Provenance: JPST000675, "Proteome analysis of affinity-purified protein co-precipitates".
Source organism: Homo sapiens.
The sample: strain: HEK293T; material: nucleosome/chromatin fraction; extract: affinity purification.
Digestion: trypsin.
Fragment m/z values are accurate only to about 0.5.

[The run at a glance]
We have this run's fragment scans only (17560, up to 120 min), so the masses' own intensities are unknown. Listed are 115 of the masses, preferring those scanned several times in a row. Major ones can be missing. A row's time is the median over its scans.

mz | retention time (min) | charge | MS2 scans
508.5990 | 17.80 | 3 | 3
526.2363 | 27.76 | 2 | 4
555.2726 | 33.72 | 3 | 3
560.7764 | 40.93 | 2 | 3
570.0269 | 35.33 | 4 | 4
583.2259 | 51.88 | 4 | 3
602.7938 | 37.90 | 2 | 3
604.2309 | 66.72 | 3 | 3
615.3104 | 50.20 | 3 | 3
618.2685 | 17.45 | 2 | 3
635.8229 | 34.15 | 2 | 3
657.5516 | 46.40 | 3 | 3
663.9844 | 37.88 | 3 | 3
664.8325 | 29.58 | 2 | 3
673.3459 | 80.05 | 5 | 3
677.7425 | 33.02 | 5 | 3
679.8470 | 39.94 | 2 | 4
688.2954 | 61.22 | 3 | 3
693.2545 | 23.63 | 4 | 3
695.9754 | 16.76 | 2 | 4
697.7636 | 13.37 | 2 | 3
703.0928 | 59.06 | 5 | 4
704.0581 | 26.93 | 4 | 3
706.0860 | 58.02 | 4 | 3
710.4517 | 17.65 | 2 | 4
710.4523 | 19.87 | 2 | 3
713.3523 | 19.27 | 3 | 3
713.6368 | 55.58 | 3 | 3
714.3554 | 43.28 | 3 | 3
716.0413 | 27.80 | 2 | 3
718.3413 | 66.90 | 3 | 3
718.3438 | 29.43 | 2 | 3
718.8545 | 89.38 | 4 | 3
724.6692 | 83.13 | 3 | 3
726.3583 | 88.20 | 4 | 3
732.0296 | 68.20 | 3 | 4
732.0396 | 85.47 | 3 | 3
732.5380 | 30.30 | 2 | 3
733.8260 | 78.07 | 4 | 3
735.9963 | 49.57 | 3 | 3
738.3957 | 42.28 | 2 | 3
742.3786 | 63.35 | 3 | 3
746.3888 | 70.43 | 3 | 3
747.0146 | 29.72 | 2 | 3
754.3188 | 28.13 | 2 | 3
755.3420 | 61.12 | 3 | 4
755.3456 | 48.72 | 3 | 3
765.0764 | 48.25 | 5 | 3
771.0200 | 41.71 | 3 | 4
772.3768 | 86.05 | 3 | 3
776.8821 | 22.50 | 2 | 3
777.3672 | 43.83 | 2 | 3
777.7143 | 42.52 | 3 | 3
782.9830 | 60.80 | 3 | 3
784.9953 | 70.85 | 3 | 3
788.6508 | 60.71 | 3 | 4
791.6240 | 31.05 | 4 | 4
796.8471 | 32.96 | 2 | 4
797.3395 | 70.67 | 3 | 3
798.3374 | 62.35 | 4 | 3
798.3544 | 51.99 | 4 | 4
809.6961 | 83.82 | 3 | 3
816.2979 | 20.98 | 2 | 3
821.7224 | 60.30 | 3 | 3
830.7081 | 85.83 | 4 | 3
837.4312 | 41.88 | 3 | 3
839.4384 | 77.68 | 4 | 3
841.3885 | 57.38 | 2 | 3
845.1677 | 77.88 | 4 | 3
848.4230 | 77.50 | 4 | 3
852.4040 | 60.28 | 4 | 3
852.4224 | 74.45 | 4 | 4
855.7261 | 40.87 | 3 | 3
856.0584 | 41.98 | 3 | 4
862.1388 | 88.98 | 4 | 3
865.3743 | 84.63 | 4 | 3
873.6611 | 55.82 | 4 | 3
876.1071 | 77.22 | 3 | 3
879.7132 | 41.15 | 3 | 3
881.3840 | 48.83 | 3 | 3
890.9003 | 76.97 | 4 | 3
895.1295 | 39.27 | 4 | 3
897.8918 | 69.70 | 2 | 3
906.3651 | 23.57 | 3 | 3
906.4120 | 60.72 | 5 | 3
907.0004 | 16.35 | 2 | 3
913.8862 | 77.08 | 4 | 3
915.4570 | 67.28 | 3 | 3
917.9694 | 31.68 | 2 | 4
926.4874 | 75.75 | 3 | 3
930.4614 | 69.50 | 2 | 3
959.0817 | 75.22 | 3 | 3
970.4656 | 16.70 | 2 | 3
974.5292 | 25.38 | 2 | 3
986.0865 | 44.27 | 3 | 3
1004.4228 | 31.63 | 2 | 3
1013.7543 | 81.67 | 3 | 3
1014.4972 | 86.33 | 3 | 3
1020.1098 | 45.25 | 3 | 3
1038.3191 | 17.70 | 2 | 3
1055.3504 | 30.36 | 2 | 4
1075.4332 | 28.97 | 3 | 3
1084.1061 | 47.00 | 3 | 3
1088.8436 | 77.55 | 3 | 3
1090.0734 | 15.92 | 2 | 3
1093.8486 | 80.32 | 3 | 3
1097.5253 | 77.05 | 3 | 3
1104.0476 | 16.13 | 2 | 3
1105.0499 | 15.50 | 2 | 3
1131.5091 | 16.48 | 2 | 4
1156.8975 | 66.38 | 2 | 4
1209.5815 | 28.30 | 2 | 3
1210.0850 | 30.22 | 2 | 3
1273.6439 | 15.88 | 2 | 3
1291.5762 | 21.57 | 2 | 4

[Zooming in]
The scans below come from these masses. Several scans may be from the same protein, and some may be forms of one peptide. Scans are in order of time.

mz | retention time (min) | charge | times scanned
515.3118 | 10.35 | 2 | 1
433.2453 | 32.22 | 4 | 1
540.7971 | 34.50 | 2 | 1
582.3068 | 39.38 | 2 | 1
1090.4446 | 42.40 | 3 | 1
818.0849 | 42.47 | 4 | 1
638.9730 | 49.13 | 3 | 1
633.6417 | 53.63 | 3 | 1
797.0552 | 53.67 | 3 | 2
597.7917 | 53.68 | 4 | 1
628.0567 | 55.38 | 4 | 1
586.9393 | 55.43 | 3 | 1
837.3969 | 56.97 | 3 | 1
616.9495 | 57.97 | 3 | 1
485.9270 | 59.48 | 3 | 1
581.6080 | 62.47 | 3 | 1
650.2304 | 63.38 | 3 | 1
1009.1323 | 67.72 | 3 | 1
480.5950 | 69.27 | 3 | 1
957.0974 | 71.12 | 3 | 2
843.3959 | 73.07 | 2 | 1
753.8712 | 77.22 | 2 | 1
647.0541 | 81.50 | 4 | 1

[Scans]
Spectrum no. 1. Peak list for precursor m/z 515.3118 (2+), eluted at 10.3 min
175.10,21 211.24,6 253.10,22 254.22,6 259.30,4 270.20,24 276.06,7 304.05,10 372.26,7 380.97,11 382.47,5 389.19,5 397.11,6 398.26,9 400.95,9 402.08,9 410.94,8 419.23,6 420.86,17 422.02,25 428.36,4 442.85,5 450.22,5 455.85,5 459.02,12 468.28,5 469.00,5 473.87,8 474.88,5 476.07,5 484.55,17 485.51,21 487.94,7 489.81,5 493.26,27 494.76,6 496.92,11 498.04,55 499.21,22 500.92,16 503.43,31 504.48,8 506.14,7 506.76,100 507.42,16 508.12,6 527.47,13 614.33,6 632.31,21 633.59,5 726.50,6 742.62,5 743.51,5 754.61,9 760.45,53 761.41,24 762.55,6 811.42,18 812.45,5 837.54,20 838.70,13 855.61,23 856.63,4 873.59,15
Rank 1: IRKENLTR, almost certain, 99%
Annotation: 175.10: y1; 276.06: y2; 389.19: y3; 503.43: y4; 632.31: y5; 760.45: y6; 380.97: y6++; 459.02: y7++; 270.20: b2; 398.26: b3; 527.47: b4; 754.61: b6; 855.61: b7; 614.33: y5-H2O; 743.51: y6-NH3; 253.10: b2-NH3; 837.54: b7-H2O; 726.50: a6; 506.76: parent-H2O++; 504.48: y4 isotope; 761.41: y6 isotope; 838.70: b7-H2O isotope; 856.63: b7 isotope

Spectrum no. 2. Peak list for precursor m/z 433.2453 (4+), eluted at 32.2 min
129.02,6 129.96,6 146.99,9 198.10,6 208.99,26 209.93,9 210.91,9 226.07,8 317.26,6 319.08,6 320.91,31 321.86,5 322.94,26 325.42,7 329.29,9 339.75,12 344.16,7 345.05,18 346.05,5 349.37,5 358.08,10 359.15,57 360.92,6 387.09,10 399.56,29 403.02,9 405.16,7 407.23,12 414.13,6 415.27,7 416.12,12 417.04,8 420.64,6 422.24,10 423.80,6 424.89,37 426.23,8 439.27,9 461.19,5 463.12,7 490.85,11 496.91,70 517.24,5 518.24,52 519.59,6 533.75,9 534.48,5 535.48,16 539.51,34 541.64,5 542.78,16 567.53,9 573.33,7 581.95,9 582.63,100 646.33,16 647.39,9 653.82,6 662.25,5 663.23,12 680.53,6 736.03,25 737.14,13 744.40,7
Rank 1: NKPVKELRDDQFLK, almost certain, 99%
Annotation: 146.99: y1; 407.23: y3; 535.48: y4; 461.19: y7++; 518.24: y8++; 582.63: y9++; 646.33: y10++; 744.40: y12++; 496.91: y12+++; 539.51: y13+++; 439.27: b4; 567.53: b5; 736.03: b12++; 226.07: b2-NH3; 422.24: b4-NH3

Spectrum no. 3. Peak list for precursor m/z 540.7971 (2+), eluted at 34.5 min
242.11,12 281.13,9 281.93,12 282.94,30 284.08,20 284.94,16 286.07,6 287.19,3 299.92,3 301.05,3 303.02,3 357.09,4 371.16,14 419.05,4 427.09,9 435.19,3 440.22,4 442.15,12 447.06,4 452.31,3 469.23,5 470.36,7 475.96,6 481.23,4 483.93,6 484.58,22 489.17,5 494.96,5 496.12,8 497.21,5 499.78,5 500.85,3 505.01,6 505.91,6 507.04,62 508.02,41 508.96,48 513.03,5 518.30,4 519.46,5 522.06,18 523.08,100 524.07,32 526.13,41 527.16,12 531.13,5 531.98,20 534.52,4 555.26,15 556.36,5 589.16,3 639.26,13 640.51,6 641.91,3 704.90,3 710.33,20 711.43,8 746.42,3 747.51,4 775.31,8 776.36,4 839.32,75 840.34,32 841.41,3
Rank 1: IKEALGFM(+15.99)R, almost certain, 99%
Annotation: 469.23: y3; 526.13: y4; 639.26: y5; 710.33: y6; 839.32: y7; 242.11: b2; 371.16: b3; 442.15: b4; 555.26: b5; 531.98: parent-H2O++; 527.16: y4 isotope; 556.36: b5 isotope; 711.43: y6 isotope; 840.34: y7 isotope

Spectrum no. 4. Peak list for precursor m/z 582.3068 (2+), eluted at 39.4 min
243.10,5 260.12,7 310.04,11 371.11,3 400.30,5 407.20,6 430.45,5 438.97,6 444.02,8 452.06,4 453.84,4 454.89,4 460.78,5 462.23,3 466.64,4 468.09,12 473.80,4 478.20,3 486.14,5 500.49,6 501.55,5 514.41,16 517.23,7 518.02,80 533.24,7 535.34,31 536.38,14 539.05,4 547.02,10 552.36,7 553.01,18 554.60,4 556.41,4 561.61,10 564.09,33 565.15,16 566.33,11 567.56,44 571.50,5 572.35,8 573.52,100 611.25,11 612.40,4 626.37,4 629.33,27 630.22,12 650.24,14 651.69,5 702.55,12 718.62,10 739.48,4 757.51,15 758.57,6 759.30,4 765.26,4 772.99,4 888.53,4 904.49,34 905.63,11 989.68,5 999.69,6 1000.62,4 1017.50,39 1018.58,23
Against scan 2, the neutral mass is about 566.35 Da lighter. Recurring here: scan 2's y3, y4 and y8++.
Rank 1: ELRDDQFLK, almost certain, 99%
Annotation: 407.20: y3; 535.34: y4; 650.24: y5; 518.02: y8++; 243.10: b2; 514.41: b4; 629.33: b5; 757.51: b6; 904.49: b7; 1017.50: b8; 611.25: b5-H2O; 573.52: parent-H2O++; 536.38: y4 isotope; 630.22: b5 isotope; 758.57: b6 isotope; 905.63: b7 isotope; 1018.58: b8 isotope

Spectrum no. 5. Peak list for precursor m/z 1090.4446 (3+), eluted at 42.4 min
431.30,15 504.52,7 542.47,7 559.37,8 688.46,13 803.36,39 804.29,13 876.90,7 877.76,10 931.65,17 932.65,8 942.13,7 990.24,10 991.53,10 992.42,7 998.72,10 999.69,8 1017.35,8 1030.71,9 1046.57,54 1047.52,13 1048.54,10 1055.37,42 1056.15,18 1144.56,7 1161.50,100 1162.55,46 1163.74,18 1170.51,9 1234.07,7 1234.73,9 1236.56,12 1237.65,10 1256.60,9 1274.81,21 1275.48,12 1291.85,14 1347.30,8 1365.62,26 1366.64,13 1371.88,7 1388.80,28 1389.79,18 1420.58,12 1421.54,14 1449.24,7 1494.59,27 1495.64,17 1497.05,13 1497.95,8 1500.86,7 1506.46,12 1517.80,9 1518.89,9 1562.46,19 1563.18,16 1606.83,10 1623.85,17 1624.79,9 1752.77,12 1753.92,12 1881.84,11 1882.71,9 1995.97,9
Rank 1: KFVEEEDDDEEEEEENLDDQDEQGNLK, almost certain, 99%
Annotation: 431.30: y4; 559.37: y5; 688.46: y6; 803.36: y7; 931.65: y8; 1046.57: y9; 1161.50: y10; 1274.81: y11; 1388.80: y12; 1517.80: y13; 1017.35: y17++; 504.52: b4; 1236.56: b10; 1365.62: b11; 1494.59: b12; 1623.85: b13; 1752.77: b14; 876.90: b14++; 1881.84: b15; 1995.97: b16; 998.72: b16++; 1055.37: b17++; 1234.07: b20++; 1291.85: b21++; 542.47: y5-NH3; 1144.56: y10-NH3; 1256.60: y11-H2O; 1371.88: y12-NH3; 1500.86: y13-NH3; 1347.30: b22-H2O++; 1562.46: b26++ or y26-H2O++; 804.29: y7 isotope; 932.65: y8 isotope; 1047.52: y9 isotope; 1162.55: y10 isotope; 1237.65: b10 isotope; 1366.64: b11 isotope; 1389.79: y12 isotope; 1495.64: b12 isotope; 1518.89: y13 isotope; 1624.79: b13 isotope; 1753.92: b14 isotope; 1882.71: b15 isotope

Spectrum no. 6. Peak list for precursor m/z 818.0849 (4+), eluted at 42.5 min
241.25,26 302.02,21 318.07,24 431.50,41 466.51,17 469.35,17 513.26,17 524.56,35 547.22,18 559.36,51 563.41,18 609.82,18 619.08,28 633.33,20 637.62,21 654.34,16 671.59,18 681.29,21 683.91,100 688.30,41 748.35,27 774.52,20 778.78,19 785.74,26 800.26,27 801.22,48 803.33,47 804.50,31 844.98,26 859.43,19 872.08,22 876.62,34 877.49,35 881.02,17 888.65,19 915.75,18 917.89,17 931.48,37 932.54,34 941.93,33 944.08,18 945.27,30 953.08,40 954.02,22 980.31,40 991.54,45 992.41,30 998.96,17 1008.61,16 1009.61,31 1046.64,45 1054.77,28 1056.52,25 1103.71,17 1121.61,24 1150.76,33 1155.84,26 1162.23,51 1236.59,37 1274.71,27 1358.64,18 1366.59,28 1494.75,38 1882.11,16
Same neutral mass as scan 5, at another charge and at about the same time. Recurring here: that scan's b14++, y4, y5, y6, y7, y8, y9 and y11.
Rank 1: KFVEEEDDDEEEEEENLDDQDEQGNLK, almost certain, 99%
Annotation: 431.50: y4; 559.36: y5; 688.30: y6; 803.33: y7; 931.48: y8; 466.51: y8++; 1046.64: y9; 1274.71: y11; 888.65: y15++; 953.08: y16++; 633.33: b5; 877.49: b7; 1236.59: b10; 619.08: b10++; 1494.75: b12; 876.62: b14++; 1054.77: b17++; 944.08: y16-H2O++; 1008.61: y17-H2O++; 859.43: b7-H2O; 1103.71: b18-H2O++; 804.50: y7 isotope

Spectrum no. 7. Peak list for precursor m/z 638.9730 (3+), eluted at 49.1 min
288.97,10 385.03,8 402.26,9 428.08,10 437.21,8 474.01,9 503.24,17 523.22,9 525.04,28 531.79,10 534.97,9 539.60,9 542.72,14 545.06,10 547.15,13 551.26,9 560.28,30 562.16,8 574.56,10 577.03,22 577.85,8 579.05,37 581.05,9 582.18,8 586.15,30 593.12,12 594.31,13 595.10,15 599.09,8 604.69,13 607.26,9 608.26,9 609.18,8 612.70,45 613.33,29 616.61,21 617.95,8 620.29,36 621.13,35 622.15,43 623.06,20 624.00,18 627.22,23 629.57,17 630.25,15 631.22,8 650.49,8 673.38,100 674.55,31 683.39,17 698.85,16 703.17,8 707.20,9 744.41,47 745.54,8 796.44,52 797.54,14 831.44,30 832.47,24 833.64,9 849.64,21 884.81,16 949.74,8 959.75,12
Rank 1: RDM(+15.99)YTIC(+57.02)QSAGLDGLAK, almost certain, 99%
Annotation: 503.24: y5; 673.38: y7; 744.41: y8; 831.44: y9; 560.28: y11++; 796.44: b6; 542.72: b8++; 586.15: b9++; 622.15: b10++; 650.49: b11++; 849.64: b15++; 884.81: b16++; 674.55: y7 isotope; 745.54: y8 isotope; 797.54: b6 isotope

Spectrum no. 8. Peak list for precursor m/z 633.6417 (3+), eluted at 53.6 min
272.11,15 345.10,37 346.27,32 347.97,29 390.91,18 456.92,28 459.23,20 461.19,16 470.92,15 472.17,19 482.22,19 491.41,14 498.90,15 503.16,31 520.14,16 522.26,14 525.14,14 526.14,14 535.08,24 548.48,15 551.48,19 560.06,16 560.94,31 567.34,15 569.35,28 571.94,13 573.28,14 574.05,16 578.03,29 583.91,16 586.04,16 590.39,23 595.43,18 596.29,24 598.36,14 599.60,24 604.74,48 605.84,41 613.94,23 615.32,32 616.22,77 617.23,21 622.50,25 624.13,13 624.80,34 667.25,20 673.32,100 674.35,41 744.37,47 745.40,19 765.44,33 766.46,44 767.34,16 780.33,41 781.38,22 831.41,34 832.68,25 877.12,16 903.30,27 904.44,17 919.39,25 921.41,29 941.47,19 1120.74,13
Compared with scan 7, the neutral mass is about 15.99 Da lighter. Shared peaks include scan 7's y5, y7, y8 and y9. Moved by the same mass, divided by the ion's charge: scan 7's b6 to 780.33, b10++ to 613.94, b16++ to 877.12.
Rank 1: RDMYTIC(+57.02)QSAGLDGLAK, almost certain, 99%
Annotation: 503.16: y5; 616.22: y6; 673.32: y7; 744.37: y8; 831.41: y9; 272.11: b2; 780.33: b6; 390.91: b6++; 613.94: b10++; 877.12: b16++; 941.47: y10-H2O; 569.35: b9-H2O++; 604.74: b10-H2O++; 667.25: b5 or y13++; 617.23: y6 isotope; 674.35: y7 isotope; 745.40: y8 isotope; 781.38: b6 isotope

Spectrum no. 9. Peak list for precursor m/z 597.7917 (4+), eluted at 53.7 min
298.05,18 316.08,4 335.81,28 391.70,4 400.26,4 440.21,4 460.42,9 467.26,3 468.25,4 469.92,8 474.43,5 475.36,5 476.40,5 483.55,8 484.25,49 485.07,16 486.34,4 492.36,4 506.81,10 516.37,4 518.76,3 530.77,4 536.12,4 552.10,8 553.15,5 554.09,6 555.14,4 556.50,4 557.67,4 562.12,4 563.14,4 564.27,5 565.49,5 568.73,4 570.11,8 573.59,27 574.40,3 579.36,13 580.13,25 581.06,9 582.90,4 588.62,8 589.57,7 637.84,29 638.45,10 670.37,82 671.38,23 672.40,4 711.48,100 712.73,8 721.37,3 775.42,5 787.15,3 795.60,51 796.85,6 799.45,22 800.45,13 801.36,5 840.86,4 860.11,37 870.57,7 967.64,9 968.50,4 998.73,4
Rank 1: DSYQRHETEQFPAEPLELAK, highly likely, 90%
Annotation: 460.42: y4; 670.37: y6; 335.81: y6++; 799.45: y7; 870.57: y8; 967.64: y9; 484.25: y9++; 637.84: b10++; 711.48: b11++; 795.60: b13++; 860.11: b14++; 671.38: y6 isotope; 800.45: y7 isotope; 968.50: y9 isotope

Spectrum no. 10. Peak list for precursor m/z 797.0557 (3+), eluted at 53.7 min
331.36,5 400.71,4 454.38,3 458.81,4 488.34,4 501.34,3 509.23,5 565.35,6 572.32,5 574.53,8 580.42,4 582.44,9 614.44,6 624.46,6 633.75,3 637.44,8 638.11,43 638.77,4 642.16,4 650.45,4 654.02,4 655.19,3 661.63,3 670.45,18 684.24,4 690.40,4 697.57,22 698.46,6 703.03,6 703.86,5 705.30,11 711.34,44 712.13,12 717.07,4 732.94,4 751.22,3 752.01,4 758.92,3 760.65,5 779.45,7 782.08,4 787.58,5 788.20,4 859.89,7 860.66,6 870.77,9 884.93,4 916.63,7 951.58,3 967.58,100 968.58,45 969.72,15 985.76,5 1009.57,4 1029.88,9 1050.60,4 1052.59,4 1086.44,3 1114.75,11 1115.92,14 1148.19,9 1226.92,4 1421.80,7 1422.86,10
Rank 1: DSYQRHETEQFPAEPLELAK as its M+1 isotope, almost certain, 98%
Annotation: 331.36: y3; 670.45: y6; 870.77: y8; 967.58: y9; 1114.75: y10; 650.45: b5; 787.58: b6; 916.63: b7; 638.11: b10++; 1421.80: b11; 711.34: b11++; 1029.88: b17++; 1086.44: b18++; 968.58: y9 isotope

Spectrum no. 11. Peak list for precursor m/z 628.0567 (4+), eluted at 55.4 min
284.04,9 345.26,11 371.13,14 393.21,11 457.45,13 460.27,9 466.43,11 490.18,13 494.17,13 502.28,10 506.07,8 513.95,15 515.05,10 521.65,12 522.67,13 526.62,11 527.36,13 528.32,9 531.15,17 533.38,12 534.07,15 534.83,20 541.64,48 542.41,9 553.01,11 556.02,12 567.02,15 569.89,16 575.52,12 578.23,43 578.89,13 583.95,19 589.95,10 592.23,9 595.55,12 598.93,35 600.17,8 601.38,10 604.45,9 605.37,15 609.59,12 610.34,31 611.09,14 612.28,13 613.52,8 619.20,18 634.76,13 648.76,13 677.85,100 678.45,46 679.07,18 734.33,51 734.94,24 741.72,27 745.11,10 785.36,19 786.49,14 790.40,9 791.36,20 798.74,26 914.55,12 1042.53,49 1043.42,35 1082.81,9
Rank 1: MQAYQYEQISADPDKPLADGIR, almost certain, 99%
Annotation: 345.26: y3; 460.27: y4; 531.15: y5; 541.64: y10++; 598.93: y11++; 634.76: y12++; 677.85: y13++; 734.33: y14++; 798.74: y15++; 494.17: b4; 785.36: b6; 914.55: b7; 1042.53: b8; 1043.42: b8 isotope

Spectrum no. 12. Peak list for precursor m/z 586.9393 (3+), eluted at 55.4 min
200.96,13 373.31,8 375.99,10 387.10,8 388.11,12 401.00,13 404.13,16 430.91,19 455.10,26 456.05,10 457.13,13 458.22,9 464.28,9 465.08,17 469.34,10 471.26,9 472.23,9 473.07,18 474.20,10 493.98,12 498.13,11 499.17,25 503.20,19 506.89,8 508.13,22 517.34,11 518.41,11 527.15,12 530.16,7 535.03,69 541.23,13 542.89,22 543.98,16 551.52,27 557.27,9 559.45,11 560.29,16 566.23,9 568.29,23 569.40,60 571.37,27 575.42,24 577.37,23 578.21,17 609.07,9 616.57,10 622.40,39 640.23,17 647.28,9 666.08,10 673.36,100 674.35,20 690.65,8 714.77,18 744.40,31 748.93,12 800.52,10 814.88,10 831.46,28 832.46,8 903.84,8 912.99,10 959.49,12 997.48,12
Relative to scan 7, the neutral mass is about 156.10 Da lighter. Recurring here: scan 7's y5, y7, y8, y9 and y11++. Moved by the same mass, divided by the ion's charge: scan 7's b6 to 640.23 (b5 here), b9++ to 508.13 (b8++ here).
Rank 1: DM(+15.99)YTIC(+57.02)QSAGLDGLAK, almost certain, 99%
Annotation: 388.11: y4; 503.20: y5; 673.36: y7; 744.40: y8; 831.46: y9; 959.49: y10; 560.29: y11++; 748.93: y14++; 527.15: b4; 640.23: b5; 508.13: b8++; 714.77: b13++; 535.03: b9-H2O++; 499.17: a4 or b8-H2O++; 674.35: y7 isotope; 832.46: y9 isotope

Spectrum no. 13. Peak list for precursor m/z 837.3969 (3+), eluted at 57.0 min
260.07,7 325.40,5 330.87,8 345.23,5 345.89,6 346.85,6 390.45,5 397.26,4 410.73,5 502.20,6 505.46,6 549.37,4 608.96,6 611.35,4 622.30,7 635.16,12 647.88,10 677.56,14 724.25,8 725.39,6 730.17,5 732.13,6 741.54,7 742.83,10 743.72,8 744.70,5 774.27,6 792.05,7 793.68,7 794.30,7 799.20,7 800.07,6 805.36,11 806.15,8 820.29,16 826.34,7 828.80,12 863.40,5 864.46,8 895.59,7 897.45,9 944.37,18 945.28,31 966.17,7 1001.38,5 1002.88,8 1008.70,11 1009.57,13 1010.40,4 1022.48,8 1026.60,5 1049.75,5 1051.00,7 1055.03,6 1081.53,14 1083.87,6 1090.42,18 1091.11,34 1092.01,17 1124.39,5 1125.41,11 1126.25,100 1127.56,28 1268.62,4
Rank 1: MQAYQYEQ(+0.98)ISADPDKPLADGIR, more likely than not, 70%; or MQAYQ(+0.98)YEQISADPDKPLADGIR, less likely, 10%
Same sequence; the site is what is uncertain.
Annotation under the best match: 345.23: y3; 741.54: y7; 1081.53: y10; 799.20: y15++; 863.40: y16++; 945.28: y17++; 1090.42: y19++; 1126.25: y20++; 260.07: b2; 622.30: b5; 897.45: b7-NH3

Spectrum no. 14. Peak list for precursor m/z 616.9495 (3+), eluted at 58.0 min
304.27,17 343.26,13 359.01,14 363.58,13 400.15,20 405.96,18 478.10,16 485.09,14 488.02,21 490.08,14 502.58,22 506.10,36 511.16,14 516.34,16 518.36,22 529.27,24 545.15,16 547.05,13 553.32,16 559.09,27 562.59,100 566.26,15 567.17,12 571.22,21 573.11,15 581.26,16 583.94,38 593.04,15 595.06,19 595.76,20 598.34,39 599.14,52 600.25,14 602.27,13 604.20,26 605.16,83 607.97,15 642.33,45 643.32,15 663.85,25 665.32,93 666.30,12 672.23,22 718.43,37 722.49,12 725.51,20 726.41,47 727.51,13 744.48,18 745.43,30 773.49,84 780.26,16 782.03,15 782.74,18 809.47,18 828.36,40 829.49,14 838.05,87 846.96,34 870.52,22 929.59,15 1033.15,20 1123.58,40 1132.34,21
Rank 1: GVEGYGNDQTYFEEIK, almost certain, 99%
Annotation: 518.36: y4; 665.32: y5; 828.36: y6; 929.59: y7; 529.27: y8++; 672.23: y11++; 846.96: y14++; 343.26: b4; 506.10: b5; 511.16: b10++; 593.04: b11++; 545.15: b6-H2O; 583.94: b11-H2O++; 829.49: y6 isotope

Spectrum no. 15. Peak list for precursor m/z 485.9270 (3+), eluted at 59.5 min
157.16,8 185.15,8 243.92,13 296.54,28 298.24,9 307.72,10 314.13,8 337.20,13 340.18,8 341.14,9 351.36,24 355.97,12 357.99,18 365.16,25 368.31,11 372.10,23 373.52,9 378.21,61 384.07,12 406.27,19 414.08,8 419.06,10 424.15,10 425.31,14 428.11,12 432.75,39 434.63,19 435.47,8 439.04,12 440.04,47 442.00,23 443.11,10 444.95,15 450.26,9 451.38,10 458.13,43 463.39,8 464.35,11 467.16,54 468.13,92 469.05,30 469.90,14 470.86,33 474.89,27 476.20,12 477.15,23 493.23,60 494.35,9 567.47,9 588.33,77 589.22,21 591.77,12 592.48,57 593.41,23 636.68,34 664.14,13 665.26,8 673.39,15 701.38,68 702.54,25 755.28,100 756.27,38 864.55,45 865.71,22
Rank 1: ALQQFLYVQM(+15.99)AK, almost certain, 99%
Annotation: 365.16: y3; 493.23: y4; 592.48: y5; 755.28: y6; 378.21: y6++; 434.63: y7++; 636.68: y10++; 185.15: b2; 588.33: b5; 701.38: b6; 351.36: b6++; 864.55: b7; 432.75: b7++; 476.20: y4-NH3; 157.16: a2; 494.35: y4 isotope; 589.22: b5 isotope; 593.41: y5 isotope; 702.54: b6 isotope; 756.27: y6 isotope; 865.71: b7 isotope

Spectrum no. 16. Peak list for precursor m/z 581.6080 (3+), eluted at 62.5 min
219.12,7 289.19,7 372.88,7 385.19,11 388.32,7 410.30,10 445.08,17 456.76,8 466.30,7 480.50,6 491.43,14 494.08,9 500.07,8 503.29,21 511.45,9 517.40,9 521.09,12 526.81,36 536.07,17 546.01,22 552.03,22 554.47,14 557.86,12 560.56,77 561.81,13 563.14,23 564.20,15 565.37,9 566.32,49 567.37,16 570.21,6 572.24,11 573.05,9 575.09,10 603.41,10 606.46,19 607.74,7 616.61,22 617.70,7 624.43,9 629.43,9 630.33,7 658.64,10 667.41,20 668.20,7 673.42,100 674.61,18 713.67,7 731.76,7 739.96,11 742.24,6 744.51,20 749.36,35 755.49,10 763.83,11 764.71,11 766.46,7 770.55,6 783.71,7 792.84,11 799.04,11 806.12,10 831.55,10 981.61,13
Relative to scan 12, this peptide measures about 15.99 Da lighter. Recurring here: that scan's y4, y5, y7, y8, y9, y11++ and y14++. Moved by the same mass: scan 12's b5 to 624.43.
Rank 1: DMYTIC(+57.02)QSAGLDGLAK, almost certain, 99%
Annotation: 388.32: y4; 503.29: y5; 673.42: y7; 744.51: y8; 372.88: y8++; 831.55: y9; 480.50: y10++; 560.56: y11++; 667.41: y13++; 749.36: y14++; 410.30: b3; 624.43: b5; 536.07: b9++; 799.04: b15++; 766.46: b6-H2O; 491.43: b8-H2O++; 526.81: b9-H2O++; 219.12: a2; 674.61: y7 isotope

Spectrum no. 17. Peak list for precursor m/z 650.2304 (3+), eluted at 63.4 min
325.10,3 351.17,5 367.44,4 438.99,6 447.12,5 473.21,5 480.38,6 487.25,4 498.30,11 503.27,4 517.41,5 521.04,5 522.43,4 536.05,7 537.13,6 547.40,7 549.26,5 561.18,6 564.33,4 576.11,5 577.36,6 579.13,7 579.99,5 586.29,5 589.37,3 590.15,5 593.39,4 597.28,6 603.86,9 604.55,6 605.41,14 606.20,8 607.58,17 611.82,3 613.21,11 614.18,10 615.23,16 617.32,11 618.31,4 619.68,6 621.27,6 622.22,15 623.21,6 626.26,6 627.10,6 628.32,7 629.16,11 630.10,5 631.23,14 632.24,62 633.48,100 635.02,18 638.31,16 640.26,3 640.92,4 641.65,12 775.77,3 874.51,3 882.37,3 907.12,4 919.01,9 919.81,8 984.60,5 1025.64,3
Rank 1: (+42.01)-MDC(+57.02)SNGC(+57.02)SAEC(+57.02)TGEGGSK, highly likely, 90%
Annotation: 498.30: y10++; 536.05: b4; 617.32: y7-H2O; 632.24: b5-H2O; 613.21: y12-NH3++ or y12-H2O++; 622.22: y12++ or a5

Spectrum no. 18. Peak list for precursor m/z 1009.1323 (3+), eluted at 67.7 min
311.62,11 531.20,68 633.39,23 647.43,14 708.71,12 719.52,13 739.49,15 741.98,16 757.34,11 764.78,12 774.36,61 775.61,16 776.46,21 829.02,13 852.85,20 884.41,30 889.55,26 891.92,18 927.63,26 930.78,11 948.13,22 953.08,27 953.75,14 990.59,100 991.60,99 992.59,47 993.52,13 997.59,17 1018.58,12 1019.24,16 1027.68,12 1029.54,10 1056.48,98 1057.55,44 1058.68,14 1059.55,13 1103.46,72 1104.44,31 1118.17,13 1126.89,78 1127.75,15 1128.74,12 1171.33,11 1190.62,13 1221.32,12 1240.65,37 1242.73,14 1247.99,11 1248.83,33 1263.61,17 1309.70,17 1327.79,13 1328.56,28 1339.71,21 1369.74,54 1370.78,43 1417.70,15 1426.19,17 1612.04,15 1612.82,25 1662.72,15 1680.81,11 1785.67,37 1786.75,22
Rank 1: RSIFEMYEPSELESSHLTDQDNEIR, almost certain, 99%
Annotation: 531.20: y4; 774.36: y6; 889.55: y7; 990.59: y8; 1103.46: y9; 1327.79: y11; 829.02: y14++; 633.39: b5; 927.63: b7; 1056.48: b8; 741.98: b12++; 1018.58: b17++; 1126.89: b19++; 1190.62: b20++; 1247.99: b21++; 757.34: y6-NH3; 1309.70: y11-H2O; 1680.81: b14-H2O; 953.08: b16-H2O++; 1240.65: y10 or b10; 1369.74: b11 or b23++; 1426.19: b24++ or y24-H2O++; 1785.67: b15 or y15; 1057.55: b8 isotope; 1104.44: y9 isotope

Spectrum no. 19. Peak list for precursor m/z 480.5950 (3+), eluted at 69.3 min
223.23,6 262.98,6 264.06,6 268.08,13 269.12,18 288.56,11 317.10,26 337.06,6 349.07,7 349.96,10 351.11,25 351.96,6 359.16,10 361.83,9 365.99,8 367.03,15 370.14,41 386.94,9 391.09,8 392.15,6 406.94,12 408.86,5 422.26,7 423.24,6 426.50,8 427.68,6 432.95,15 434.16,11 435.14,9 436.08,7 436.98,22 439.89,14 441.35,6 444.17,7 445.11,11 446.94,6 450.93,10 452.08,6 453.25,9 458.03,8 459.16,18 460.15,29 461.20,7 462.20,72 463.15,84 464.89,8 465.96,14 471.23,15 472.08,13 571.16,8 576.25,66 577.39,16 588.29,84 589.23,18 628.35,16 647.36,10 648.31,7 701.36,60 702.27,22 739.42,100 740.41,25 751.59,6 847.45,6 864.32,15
Compared with scan 15, the neutral mass is about 16.00 Da lighter. Recurring here: scan 15's b5, b6, b6++ and b7++. Moved by the same mass, divided by the ion's charge: scan 15's y3 to 349.07, y5 to 576.25, y6 to 739.42, y6++ to 370.14, y10++ to 628.35.
Rank 1: ALQQFLYVQMAK, almost certain, 99%
Annotation: 349.07: y3; 576.25: y5; 739.42: y6; 370.14: y6++; 628.35: y10++; 441.35: b4; 588.29: b5; 701.36: b6; 351.11: b6++; 432.95: b7++; 647.36: b11++; 459.16: y4-H2O; 460.15: y4-NH3; 847.45: b7-NH3; 461.20: y4-NH3 isotope; 577.39: y5 isotope; 589.23: b5 isotope; 702.27: b6 isotope; 740.41: y6 isotope

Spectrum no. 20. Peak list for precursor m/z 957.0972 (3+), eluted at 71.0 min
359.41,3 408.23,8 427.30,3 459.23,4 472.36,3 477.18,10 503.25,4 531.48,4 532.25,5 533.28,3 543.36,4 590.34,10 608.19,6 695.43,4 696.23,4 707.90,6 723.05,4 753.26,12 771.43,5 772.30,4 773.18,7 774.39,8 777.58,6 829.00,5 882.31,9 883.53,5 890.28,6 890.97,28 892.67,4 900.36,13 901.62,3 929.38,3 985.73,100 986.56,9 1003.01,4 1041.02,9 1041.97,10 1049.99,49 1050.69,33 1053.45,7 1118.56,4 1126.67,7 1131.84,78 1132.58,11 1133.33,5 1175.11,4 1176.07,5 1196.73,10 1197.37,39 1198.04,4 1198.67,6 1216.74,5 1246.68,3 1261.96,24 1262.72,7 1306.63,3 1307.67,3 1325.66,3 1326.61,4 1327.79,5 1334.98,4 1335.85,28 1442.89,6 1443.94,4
Against scan 18, this peptide measures about 156.11 Da lighter. Shared peaks include scan 18's y6, y11 and y14++. Moved by the same mass: scan 18's b5 to 477.18 (b4 here), b7 to 771.43 (b6 here), b8 to 900.36 (b7 here).
Rank 1: SIFEMYEPSELESSHLTDQDNEIR, almost certain, 99%
Annotation: 774.39: y6; 1327.79: y11; 707.90: y12++; 829.00: y14++; 985.73: y17++; 1049.99: y18++; 1131.84: y19++; 1197.37: y20++; 1261.96: y21++; 1334.98: y22++; 477.18: b4; 608.19: b5; 771.43: b6; 900.36: b7; 1326.61: b11; 1041.02: y18-H2O++; 459.23: b4-H2O; 753.26: b6-H2O; 882.31: b7-H2O

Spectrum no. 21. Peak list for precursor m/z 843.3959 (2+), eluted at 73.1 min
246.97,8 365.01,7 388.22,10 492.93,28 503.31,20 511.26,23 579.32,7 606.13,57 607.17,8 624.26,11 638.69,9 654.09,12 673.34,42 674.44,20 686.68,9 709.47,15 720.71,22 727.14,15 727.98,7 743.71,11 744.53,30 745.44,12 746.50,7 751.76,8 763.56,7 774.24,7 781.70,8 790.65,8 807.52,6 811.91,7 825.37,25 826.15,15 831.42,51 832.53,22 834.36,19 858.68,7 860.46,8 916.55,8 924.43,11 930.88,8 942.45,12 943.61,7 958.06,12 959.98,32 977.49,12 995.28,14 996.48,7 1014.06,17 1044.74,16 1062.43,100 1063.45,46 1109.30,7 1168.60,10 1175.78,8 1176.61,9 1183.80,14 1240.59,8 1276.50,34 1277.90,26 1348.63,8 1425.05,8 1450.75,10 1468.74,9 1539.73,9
Compared with scan 16, the neutral mass is about 57.02 Da lighter. The peaks in common include scan 16's b5, y4, y5, y7, y8 and y9. Shifted by that mass, divided by the ion's charge: scan 16's y13++ to 638.69, y14++ to 720.71.
Rank 1: DMYTICQSAGLDGLAK, almost certain, 99%
Annotation: 388.22: y4; 503.31: y5; 673.34: y7; 744.53: y8; 831.42: y9; 1062.43: y11; 1175.78: y12; 1276.50: y13; 638.69: y13++; 720.71: y14++; 246.97: b2; 511.26: b4; 624.26: b5; 727.14: b6; 942.45: b8; 1468.74: b14; 1539.73: b15; 579.32: y12-H2O++; 606.13: b5-H2O; 924.43: b8-H2O; 995.28: b9-H2O; 1450.75: b14-H2O; 834.36: parent-H2O++; 607.17: b5-H2O isotope; 674.44: y7 isotope; 727.98: b6 isotope; 745.44: y8 isotope; 832.53: y9 isotope; 943.61: b8 isotope; 1063.45: y11 isotope

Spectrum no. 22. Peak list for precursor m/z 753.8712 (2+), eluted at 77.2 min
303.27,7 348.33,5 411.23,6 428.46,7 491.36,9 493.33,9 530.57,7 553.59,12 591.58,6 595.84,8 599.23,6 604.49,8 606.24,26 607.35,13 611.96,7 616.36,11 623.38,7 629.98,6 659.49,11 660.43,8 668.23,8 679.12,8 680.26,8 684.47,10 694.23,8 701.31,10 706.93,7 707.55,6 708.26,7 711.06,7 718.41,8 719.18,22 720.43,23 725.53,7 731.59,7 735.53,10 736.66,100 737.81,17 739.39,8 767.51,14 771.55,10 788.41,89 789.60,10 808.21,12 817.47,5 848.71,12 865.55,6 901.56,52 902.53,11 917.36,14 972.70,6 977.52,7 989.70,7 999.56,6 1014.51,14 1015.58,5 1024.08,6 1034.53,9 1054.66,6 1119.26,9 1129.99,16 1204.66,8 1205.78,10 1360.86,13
Rank 1: DDFDLIEENLGVK, almost certain, 99%
Annotation: 303.27: y3; 530.57: y5; 659.49: y6; 788.41: y7; 901.56: y8; 1014.51: y9; 493.33: b4; 606.24: b5; 719.18: b6; 977.52: b8; 1204.66: b10; 1360.86: b12; 701.31: b6-H2O; 607.35: b5 isotope; 789.60: y7 isotope; 902.53: y8 isotope; 1015.58: y9 isotope

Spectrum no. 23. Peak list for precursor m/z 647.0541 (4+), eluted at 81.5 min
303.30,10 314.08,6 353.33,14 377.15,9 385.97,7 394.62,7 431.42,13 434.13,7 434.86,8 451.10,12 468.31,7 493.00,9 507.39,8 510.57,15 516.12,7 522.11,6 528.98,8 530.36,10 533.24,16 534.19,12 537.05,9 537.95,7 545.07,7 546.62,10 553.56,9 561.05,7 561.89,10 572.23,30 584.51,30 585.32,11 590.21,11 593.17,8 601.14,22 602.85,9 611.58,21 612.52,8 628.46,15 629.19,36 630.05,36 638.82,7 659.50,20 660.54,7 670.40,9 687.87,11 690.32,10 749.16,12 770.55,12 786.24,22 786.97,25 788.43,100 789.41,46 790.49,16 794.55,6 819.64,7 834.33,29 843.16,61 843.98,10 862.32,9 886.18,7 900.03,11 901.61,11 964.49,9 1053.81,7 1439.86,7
Compared with scan 22, the neutral mass is about 1078.46 Da heavier. Recurring here: that scan's y3, y5, y6, y7 and y8.
Rank 1: TSFDDRLEDDDFDLIEENLGVK, highly likely, 90%
Annotation: 303.30: y3; 530.36: y5; 659.50: y6; 788.43: y7; 394.62: y7++; 901.61: y8; 638.82: y11++; 451.10: b4; 964.49: b8; 786.24: b13++; 843.16: b14++; 660.54: y6 isotope; 789.41: y7 isotope

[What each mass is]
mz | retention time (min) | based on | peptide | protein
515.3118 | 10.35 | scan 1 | IRKENLTR | SUPT6H
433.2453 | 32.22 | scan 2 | NKPVKELRDDQFLK | SUPT6H
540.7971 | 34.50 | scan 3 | IKEALGFM(+15.99)R | SUPT6H
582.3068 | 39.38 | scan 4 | ELRDDQFLK | SUPT6H
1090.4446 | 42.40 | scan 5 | KFVEEEDDDEEEEEENLDDQDEQGNLK | SUPT6H
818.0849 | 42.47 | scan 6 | KFVEEEDDDEEEEEENLDDQDEQGNLK | SUPT6H
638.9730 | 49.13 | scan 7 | RDM(+15.99)YTIC(+57.02)QSAGLDGLAK | SUPT6H
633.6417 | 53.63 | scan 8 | RDMYTIC(+57.02)QSAGLDGLAK | SUPT6H
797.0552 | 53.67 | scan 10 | DSYQRHETEQFPAEPLELAK as its M+1 isotope | SUPT6H
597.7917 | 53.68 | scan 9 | DSYQRHETEQFPAEPLELAK | SUPT6H
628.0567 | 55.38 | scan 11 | MQAYQYEQISADPDKPLADGIR | SUPT6H
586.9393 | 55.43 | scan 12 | DM(+15.99)YTIC(+57.02)QSAGLDGLAK | SUPT6H
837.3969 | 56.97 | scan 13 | MQAYQYEQ(+0.98)ISADPDKPLADGIR (uncertain) | SUPT6H, if the peptide is right
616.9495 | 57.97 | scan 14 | GVEGYGNDQTYFEEIK | SUPT6H
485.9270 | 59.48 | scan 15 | ALQQFLYVQM(+15.99)AK | SUPT6H
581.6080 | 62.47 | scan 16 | DMYTIC(+57.02)QSAGLDGLAK | SUPT6H
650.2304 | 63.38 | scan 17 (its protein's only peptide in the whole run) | (+42.01)-MDC(+57.02)SNGC(+57.02)SAEC(+57.02)TGEGGSK | BCAT1 (rests on one peptide)
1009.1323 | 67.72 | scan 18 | RSIFEMYEPSELESSHLTDQDNEIR | SUPT6H
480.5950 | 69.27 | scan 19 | ALQQFLYVQMAK | SUPT6H
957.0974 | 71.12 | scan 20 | SIFEMYEPSELESSHLTDQDNEIR | SUPT6H
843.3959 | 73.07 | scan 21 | DMYTICQSAGLDGLAK | SUPT6H
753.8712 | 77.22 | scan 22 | DDFDLIEENLGVK | SUPT6H
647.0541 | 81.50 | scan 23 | TSFDDRLEDDDFDLIEENLGVK | SUPT6H

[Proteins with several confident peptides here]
- Scans 1, 2, 3, 4, 5, 6, 7, 8, 9, 10, 11, 12, 14, 15, 16, 18, 19, 20, 21, 22 and 23: 15 peptides of Transcription elongation factor SPT6 (SUPT6H, Q7KZ85). These scans cover residues 29-55, 90-111, 266-290, 359-367, 408-415, 420-441, 521-537, 552-571, 642-655, 675-690 and 716-727 of its 1726 residues. Scan 13 may belong here too.